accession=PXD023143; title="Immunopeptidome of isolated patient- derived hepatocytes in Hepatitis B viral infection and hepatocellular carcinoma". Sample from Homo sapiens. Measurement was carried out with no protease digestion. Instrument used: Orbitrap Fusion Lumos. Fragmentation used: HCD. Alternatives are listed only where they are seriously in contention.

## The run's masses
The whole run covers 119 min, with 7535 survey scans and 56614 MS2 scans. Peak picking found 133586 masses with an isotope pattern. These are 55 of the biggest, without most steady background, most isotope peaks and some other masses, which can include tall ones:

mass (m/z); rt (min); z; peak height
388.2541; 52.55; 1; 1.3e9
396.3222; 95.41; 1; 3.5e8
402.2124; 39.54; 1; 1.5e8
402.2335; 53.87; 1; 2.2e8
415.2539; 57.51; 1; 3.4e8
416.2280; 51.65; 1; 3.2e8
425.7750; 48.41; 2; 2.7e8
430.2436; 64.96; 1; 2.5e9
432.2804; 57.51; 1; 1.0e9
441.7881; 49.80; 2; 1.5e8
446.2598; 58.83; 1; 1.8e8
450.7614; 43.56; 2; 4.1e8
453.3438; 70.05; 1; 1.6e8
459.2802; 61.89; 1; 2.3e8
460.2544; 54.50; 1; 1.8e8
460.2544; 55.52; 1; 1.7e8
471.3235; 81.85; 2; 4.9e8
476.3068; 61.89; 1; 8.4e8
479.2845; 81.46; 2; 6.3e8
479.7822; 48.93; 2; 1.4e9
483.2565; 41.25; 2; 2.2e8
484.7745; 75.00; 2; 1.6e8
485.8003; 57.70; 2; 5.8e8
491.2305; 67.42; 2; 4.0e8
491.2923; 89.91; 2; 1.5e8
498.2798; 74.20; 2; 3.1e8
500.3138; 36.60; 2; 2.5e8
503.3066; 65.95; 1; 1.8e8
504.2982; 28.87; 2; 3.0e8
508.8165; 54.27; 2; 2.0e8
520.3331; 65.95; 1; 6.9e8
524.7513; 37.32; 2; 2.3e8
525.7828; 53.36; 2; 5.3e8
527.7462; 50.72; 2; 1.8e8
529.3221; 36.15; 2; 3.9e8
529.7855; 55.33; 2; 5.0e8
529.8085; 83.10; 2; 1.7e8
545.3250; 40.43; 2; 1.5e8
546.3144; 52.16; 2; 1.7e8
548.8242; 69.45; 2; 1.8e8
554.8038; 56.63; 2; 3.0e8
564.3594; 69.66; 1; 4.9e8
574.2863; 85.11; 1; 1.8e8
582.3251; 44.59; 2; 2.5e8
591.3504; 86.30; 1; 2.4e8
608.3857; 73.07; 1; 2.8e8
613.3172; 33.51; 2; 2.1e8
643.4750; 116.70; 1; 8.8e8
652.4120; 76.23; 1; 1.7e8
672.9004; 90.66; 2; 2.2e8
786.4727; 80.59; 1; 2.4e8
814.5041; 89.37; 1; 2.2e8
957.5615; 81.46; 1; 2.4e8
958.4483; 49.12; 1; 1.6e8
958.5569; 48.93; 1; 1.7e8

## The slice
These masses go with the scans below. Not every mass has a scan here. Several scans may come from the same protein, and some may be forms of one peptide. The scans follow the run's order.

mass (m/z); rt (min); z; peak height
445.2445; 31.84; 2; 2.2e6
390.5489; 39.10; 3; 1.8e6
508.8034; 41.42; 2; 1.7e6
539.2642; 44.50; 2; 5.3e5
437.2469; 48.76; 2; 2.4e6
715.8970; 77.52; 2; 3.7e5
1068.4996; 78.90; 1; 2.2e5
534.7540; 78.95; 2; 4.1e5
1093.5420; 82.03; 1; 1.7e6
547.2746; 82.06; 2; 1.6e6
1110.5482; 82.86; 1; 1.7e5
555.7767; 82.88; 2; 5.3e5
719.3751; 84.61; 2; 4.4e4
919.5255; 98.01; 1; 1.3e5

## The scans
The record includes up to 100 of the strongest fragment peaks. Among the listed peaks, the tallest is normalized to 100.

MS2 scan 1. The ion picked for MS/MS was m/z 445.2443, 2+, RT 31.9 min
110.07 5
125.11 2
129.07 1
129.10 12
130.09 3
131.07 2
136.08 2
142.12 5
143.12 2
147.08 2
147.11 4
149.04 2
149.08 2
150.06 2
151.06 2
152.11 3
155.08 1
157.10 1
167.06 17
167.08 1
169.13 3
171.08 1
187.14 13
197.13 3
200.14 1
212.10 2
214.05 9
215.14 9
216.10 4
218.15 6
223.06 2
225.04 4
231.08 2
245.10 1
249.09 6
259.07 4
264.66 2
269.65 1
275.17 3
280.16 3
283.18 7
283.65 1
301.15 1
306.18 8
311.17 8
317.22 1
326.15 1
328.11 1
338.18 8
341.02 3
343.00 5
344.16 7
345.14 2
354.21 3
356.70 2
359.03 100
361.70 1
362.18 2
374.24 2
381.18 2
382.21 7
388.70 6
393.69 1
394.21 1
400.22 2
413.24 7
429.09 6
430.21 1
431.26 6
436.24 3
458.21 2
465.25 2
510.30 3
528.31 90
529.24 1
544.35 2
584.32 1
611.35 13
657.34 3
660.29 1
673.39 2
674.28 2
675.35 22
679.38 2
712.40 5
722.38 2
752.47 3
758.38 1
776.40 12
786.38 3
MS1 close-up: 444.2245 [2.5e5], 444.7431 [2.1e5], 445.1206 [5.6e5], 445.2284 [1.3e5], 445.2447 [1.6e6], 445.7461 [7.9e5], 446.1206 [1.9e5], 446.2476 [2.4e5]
Labelled peaks:
147.11 → y1 +K
218.15 → y2 +A
317.22 → y3 +V
374.24 → y4 +G
431.26 → y5 +G
528.31 → y6 +P
264.66 → y6^2
675.35 → y7 +M(ox)
338.18 → y7^2
776.40 → y8 +T
388.70 → y8^2
215.14 → b2 +LT
362.18 → b3 +M(ox)
129.10 → y1-H2O
130.09 → y1-NH3
200.14 → y2-H2O
611.35 → y7-CH4SO
306.18 → y7-CH4SO^2
712.40 → y8-CH4SO
758.38 → y8-H2O
356.70 → y8-CH4SO^2
197.13 → b2-H2O
344.16 → b3-H2O
679.38 → b8-CH4SO
187.14 → a2
413.24 → p-CH4SO^2
436.24 → p-H2O^2
212.10 → int PGG
311.17 → int PGGV
382.21 → int PGGVA
Match: LTM(ox)PGGVAK (confidence 99%)

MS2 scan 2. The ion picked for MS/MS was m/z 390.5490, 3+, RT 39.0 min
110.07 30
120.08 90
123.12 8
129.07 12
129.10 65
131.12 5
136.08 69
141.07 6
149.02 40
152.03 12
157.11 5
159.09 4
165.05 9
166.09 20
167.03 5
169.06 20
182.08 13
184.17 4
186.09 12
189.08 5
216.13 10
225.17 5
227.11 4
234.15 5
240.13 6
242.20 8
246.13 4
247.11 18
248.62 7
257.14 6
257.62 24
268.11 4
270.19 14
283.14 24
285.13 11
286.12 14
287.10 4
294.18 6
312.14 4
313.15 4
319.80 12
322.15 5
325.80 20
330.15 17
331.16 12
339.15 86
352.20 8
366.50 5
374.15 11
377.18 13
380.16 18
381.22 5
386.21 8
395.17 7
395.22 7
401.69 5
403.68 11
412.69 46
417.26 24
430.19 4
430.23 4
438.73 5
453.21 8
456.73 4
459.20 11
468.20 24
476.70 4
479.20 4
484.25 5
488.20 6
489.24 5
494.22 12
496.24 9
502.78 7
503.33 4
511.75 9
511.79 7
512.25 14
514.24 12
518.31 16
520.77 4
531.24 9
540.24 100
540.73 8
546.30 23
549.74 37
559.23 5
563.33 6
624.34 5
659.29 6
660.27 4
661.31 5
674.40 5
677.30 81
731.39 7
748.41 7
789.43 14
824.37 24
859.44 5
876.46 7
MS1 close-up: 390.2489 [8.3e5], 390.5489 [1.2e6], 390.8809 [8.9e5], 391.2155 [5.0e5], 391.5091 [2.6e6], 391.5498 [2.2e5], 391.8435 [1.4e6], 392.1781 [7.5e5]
Labelled peaks:
166.09 → y1 +F
294.18 → y2 +K
381.22 → y3 +S
496.24 → y4 +D
624.34 → y5 +K
270.19 → b2 +RI
417.26 → b3 +F
546.30 → b4 +E
674.40 → b5 +K
789.43 → b6 +D
395.22 → b6^2
876.46 → b7 +S
438.73 → b7^2
502.78 → b8^2 +K
386.21 → b6-H2O^2
242.20 → a2
518.31 → a4
120.08 → Imm-F
Match: RIFEKDSKF (confidence 99%)
Probable second peptide in the scan: GQYFHSRDY, 3+, precursor 391.51. Ions: y1 182.08, b2 186.09, y3 453.21, y4 540.24, y5 677.30, y6 824.37

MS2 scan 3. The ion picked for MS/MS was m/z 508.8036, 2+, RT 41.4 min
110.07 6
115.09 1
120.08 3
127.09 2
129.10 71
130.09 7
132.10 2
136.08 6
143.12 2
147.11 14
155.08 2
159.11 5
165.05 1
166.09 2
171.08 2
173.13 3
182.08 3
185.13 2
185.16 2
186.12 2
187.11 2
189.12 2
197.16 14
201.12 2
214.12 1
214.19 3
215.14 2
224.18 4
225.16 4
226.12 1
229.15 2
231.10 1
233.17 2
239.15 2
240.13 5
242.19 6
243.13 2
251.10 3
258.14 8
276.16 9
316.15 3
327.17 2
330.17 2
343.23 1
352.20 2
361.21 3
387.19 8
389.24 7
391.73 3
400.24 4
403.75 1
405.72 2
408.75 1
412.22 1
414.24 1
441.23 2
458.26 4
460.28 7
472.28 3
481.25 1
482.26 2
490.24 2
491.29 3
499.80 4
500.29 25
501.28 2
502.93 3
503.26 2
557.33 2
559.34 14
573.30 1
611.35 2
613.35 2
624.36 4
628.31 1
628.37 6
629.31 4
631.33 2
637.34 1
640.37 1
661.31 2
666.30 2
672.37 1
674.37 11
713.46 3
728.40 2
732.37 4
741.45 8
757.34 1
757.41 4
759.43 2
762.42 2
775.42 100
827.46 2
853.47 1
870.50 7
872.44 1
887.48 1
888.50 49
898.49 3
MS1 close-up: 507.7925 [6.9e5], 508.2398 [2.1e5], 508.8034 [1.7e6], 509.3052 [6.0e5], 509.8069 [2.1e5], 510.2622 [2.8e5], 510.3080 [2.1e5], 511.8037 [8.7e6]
Labelled peaks:
147.11 → y1 +K
276.16 → y2 +E
389.24 → y3 +L
460.28 → y4 +A
559.34 → y5 +V
674.37 → y6 +D
775.42 → y7 +T
888.50 → y8 +I
242.19 → b2 +KI
343.23 → b3 +T
458.26 → b4 +D
557.33 → b5 +V
628.37 → b6 +A
741.45 → b7 +L
870.50 → b8 +E
129.10 → y1-H2O
130.09 → y1-NH3
258.14 → y2-H2O
757.41 → y7-H2O
224.18 → b2-H2O
225.16 → b2-NH3
441.23 → b4-NH3
853.47 → b8-NH3
214.19 → a2
713.46 → a7
499.80 → p-H2O^2
500.29 → p-NH3^2
185.13 → int AL
215.14 → int IT
243.13 → int LE
316.15 → int TDV
330.17 → int ITD
387.19 → int TDVA
Match: KITDVALEK (confidence 99%)

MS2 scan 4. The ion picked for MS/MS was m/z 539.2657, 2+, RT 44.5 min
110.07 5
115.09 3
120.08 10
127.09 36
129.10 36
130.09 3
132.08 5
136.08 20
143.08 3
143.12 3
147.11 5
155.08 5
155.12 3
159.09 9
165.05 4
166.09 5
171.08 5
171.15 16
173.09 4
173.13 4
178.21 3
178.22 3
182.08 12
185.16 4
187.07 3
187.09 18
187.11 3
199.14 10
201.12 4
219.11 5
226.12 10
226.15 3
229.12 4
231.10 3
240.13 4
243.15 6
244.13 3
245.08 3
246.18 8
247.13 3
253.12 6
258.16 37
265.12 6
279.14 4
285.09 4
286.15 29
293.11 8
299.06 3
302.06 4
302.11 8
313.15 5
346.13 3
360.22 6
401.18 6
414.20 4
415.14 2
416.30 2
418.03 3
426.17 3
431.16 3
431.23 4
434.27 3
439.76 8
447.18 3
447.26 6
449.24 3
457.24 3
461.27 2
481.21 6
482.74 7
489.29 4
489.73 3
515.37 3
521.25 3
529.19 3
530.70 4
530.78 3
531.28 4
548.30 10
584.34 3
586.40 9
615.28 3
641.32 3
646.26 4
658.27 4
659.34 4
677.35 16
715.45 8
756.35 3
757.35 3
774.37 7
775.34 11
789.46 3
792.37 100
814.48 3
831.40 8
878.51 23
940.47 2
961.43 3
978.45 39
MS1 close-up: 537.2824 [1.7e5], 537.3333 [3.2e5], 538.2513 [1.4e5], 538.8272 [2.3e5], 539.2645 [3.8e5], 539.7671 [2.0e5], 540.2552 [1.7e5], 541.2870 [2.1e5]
Labelled peaks:
246.18 → y2 +KV
360.22 → y3 +N
447.26 → y4 +S
548.30 → y5 +T
677.35 → y6 +E
792.37 → y7 +D
978.45 → y8 +W
489.73 → y8^2
286.15 → b2 +VW
401.18 → b3 +D
531.28 → y5-NH3
659.34 → y6-H2O
774.37 → y7-H2O
775.34 → y7-NH3
961.43 → y8-NH3
481.21 → y8-NH3^2
258.16 → a2
346.13 → int DET
431.16 → int WDE
431.23 → int TSNK
159.09 → Imm-W
Match: VWDETSNKV (confidence 99%)

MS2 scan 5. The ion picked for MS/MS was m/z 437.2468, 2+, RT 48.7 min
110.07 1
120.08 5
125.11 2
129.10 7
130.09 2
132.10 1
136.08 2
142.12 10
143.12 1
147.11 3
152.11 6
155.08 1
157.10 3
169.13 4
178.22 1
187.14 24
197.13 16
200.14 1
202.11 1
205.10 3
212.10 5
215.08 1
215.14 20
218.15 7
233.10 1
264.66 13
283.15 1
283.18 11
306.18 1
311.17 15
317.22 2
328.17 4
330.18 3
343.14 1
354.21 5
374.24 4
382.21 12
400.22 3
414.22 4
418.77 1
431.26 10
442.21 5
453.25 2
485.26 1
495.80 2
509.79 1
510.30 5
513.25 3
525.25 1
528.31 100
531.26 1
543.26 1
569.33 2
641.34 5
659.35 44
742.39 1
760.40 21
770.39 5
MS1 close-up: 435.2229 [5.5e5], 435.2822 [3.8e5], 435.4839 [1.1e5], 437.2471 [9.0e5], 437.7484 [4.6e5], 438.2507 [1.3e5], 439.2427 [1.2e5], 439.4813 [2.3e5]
Against scan 1, the neutral mass is about 16.00 Da lighter. Recurring here: that scan's b2, y1, y2, y3, y4, y5, y6 and y6^2. Shifted by that mass, divided by the ion's charge: that scan's y7 to 659.35, y7^2 to 330.18, y8 to 760.40.
Labelled peaks:
147.11 → y1 +K
218.15 → y2 +A
317.22 → y3 +V
374.24 → y4 +G
431.26 → y5 +G
528.31 → y6 +P
264.66 → y6^2
659.35 → y7 +M
330.18 → y7^2
760.40 → y8 +T
215.14 → b2 +LT
129.10 → y1-H2O
130.09 → y1-NH3
200.14 → y2-H2O
742.39 → y8-H2O
197.13 → b2-H2O
328.17 → b3-H2O
187.14 → a2
155.08 → int PG
157.10 → int GV
205.10 → int TM-CO
212.10 → int PGG
215.08 → int TM-H2O
233.10 → int TM
311.17 → int PGGV
343.14 → int MPGG
382.21 → int PGGVA
Match: LTMPGGVAK (confidence 99%)

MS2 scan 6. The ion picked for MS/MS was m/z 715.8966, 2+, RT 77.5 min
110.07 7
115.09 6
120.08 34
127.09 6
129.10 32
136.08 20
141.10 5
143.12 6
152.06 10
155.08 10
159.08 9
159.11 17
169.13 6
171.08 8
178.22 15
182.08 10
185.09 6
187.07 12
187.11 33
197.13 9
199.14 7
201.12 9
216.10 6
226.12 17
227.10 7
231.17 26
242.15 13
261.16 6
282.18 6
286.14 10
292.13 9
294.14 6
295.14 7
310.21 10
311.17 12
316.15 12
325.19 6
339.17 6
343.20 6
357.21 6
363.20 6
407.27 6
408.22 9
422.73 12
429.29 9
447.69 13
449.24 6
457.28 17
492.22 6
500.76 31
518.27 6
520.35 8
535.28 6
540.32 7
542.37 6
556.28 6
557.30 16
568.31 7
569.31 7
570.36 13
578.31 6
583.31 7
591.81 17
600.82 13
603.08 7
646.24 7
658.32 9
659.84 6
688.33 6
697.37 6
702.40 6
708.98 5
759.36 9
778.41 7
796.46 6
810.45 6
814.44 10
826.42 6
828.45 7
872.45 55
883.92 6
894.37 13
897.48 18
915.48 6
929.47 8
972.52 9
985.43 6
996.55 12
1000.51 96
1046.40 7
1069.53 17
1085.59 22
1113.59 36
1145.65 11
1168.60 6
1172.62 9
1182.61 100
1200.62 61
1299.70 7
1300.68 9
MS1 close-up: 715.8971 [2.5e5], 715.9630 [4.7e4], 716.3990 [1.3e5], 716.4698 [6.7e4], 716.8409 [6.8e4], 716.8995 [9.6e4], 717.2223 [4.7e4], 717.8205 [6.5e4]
Labelled peaks:
231.17 → y2 +VL
1145.65 → y10
187.07 → b2 +AD
286.14 → b3 +V
658.32 → b6 +SER
759.36 → b7 +T
872.45 → b8 +L
1000.51 → b9 +Q
500.76 → b9^2
1113.59 → b10 +L
557.30 → b10^2
1200.62 → b11 +S
600.82 → b11^2
1299.70 → b12 +V
1182.61 → b11-H2O
591.81 → b11-H2O^2
159.08 → a2
972.52 → a9
1085.59 → a10
316.15 → int VSE
325.19 → int TLQ-H2O
343.20 → int TLQ
Match: ADVSERTLQLSVL (confidence 99%)

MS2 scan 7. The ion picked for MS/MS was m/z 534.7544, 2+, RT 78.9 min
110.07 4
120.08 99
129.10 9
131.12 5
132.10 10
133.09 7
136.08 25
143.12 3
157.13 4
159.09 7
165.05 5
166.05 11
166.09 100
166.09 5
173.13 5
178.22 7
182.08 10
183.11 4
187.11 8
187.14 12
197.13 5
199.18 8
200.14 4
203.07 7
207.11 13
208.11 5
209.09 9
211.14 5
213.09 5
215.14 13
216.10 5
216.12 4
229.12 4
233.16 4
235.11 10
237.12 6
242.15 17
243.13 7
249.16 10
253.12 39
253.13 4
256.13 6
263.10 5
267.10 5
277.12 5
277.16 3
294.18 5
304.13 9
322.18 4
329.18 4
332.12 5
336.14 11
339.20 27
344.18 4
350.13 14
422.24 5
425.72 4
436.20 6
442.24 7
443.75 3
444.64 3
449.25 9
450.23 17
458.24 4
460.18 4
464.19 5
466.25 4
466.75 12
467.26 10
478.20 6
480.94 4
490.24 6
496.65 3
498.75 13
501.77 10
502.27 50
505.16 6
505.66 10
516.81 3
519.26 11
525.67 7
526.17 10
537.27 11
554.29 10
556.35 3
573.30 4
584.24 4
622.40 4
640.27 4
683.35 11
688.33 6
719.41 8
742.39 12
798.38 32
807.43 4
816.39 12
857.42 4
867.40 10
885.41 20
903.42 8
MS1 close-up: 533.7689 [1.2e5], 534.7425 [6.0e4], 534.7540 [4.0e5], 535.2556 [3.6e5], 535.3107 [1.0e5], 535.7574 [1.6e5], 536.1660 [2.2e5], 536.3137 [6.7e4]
Labelled peaks:
166.09 → y1 +F
253.12 → y2 +S
339.20 → b3 +QPL
467.26 → b4 +Q
554.29 → b5 +S
816.39 → b7 +FD
903.42 → b8 +S
235.11 → y2-H2O
350.13 → y3-H2O
584.24 → y5-H2O
208.11 → b2-H2O
209.09 → b2-NH3
322.18 → b3-NH3
449.25 → b4-H2O
450.23 → b4-NH3
537.27 → b5-NH3
683.35 → b6-H2O
798.38 → b7-H2O
885.41 → b8-H2O
203.07 → int DS
211.14 → int PL
216.10 → int QS
242.15 → int LQ
263.10 → int FD
329.18 → int LQS
478.20 → int QSFD
573.30 → int PLQSF
688.33 → int PLQSFD
120.08 → Imm-F
Match: QPLQSFDSF (confidence 95%)

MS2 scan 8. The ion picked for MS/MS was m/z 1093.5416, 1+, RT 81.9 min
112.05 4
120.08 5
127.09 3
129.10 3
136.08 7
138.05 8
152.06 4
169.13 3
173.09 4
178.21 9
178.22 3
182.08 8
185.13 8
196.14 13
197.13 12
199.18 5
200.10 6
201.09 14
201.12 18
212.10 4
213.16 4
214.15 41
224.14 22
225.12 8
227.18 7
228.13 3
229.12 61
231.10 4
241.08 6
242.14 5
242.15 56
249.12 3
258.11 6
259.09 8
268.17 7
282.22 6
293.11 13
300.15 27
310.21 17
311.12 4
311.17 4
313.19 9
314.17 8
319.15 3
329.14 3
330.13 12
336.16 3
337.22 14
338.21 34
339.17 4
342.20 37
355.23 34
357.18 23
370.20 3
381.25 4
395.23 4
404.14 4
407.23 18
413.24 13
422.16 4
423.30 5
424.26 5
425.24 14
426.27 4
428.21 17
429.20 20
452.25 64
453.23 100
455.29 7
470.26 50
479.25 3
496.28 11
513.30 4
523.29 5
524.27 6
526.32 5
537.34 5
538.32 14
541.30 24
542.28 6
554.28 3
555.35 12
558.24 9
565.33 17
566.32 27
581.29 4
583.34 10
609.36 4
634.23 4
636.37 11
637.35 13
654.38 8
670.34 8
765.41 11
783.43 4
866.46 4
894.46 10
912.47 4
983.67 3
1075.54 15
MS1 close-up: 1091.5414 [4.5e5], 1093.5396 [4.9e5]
Labelled peaks:
182.08 → y1 +Y
311.12 → y2 +E
242.15 → b2 +QL
355.23 → b3 +I
470.26 → b4 +D
583.34 → b5 +L
654.38 → b6 +A
783.43 → b7 +E
912.47 → b8 +E
293.11 → y2-H2O
422.16 → y3-H2O
452.25 → b4-H2O
453.23 → b4-NH3
565.33 → b5-H2O
566.32 → b5-NH3
636.37 → b6-H2O
637.35 → b6-NH3
765.41 → b7-H2O
894.46 → b8-H2O
214.15 → a2
555.35 → a5
1075.54 → p-H2O
300.15 → int DLA
314.17 → int LAE
330.13 → int AEE
342.20 → int LID
413.24 → int IDLA
429.20 → int DLAE
455.29 → int LIDL
136.08 → Imm-Y
Match: QLIDLAEEY (confidence 99%)

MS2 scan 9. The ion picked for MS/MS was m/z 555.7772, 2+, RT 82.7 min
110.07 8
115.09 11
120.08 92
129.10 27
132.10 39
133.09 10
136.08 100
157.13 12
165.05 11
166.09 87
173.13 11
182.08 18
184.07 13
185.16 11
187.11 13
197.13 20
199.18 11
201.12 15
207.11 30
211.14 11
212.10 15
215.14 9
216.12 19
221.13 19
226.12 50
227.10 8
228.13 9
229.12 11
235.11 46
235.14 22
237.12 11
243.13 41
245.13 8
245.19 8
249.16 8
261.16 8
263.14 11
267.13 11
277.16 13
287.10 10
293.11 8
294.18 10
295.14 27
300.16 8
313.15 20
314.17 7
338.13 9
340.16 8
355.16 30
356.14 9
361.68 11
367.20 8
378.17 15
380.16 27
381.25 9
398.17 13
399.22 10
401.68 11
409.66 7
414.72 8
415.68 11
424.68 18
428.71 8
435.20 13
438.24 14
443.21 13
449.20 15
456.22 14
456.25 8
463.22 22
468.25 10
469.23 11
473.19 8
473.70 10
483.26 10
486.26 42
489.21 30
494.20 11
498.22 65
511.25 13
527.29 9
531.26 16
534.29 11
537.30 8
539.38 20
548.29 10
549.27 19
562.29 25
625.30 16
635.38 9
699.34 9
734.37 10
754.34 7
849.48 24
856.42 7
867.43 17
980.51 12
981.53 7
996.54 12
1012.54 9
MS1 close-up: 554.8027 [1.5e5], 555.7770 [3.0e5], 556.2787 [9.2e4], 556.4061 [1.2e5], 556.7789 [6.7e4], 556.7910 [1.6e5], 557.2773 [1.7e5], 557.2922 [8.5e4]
Labelled peaks:
132.10 → y1 +L
486.26 → y4 +PQE
235.11 → b2 +FS
398.17 → b3 +Y
511.25 → b4 +L
625.30 → b5 +N
243.13 → y2-H2O
468.25 → y4-H2O
469.23 → y4-NH3
380.16 → b3-H2O
207.11 → a2
483.26 → a4
340.16 → int NPQ
355.16 → int PQE
120.08 → Imm-F
136.08 → Imm-Y
Match: FSYLNPQEL (confidence 98%)

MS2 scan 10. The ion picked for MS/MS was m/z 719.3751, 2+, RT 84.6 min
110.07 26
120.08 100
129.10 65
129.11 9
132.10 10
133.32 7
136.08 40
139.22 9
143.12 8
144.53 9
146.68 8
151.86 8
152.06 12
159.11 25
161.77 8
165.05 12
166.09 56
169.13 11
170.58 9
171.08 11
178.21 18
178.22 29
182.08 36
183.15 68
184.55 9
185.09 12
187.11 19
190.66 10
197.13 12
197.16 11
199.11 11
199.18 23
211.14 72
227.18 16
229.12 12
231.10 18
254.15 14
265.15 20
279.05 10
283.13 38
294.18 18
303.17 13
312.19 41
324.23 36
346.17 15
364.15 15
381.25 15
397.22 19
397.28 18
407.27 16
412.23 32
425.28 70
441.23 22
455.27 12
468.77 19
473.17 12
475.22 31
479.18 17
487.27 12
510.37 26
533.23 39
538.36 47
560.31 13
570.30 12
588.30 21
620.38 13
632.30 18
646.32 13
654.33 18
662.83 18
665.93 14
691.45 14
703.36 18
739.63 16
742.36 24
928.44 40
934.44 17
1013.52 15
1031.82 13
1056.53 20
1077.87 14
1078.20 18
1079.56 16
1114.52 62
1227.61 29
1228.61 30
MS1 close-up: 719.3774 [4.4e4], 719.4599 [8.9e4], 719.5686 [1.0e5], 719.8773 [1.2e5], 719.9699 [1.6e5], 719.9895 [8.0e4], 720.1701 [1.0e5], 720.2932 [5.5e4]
Labelled peaks:
182.08 → y1 +Y
283.13 → y2 +T
742.36 → y6
928.44 → y7 +W
1114.52 → y8 +W
1227.61 → y9 +L
662.83 → y10^2 +P
211.14 → b2 +LP
324.23 → b3 +L
183.15 → a2
397.22 → int PLW
136.08 → Imm-Y
1228.61 → y9 isotope
Match: LPLWWKTTETY (confidence 99%)

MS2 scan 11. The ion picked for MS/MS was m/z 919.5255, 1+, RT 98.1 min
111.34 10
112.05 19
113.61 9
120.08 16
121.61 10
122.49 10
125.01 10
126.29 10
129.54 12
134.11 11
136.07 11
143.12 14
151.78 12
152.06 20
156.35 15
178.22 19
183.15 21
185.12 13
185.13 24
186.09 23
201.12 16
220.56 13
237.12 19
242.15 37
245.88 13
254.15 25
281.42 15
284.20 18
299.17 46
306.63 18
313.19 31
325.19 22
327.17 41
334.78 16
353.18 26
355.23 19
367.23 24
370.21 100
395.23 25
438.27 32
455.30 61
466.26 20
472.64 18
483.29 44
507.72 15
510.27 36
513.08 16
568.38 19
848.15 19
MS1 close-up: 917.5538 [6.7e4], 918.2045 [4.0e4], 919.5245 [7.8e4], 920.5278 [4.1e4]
Labelled peaks:
237.12 → y2 +AF
185.13 → b2 +AL
313.19 → b3 +Q
370.21 → b4 +G
483.29 → b5 +I
353.18 → b4-NH3
466.26 → b5-NH3
455.30 → a5
284.20 → int GIL
299.17 → int LQG
120.08 → Imm-F
Match: ALQGILSAF (confidence 60%) or LQQILSAF (confidence 30%)
Another sequence also explains some of the peaks.

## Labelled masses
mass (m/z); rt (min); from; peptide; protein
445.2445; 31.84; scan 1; LTM(ox)PGGVAK; SH3BP2
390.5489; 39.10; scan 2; RIFEKDSKF; SH3BP2
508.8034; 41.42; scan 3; KITDVALEK; FBXL5
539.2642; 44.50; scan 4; VWDETSNKV; SH3BP2
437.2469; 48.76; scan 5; LTMPGGVAK; SH3BP2
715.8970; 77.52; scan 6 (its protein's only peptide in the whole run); ADVSERTLQLSVL; MTLN (rests on one peptide)
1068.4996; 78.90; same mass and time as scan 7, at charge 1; QPLQSFDSF; MAFB
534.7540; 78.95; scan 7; QPLQSFDSF; MAFB
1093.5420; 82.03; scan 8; QLIDLAEEY; MTMR6
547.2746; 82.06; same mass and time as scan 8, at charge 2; QLIDLAEEY; MTMR6
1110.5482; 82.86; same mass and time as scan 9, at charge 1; FSYLNPQEL; FBXL5
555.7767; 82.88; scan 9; FSYLNPQEL; FBXL5
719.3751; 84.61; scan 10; LPLWWKTTETY; PIGS
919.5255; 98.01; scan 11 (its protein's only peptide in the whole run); ALQGILSAF (uncertain); CCDC43, if the peptide is right (rests on one peptide)

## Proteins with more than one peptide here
- Scans 1, 2, 4 and 5: 3 peptides of SH3 domain-binding protein 2 (SH3BP2, P78314). These scans cover residues 21-29, 500-508 and 512-520 of its 561 residues.
- Scans 3 and 9: 2 peptides of F-box/LRR-repeat protein 5 (FBXL5, Q9UKA1). These scans cover residues 217-225 and 395-403 of its 691 residues.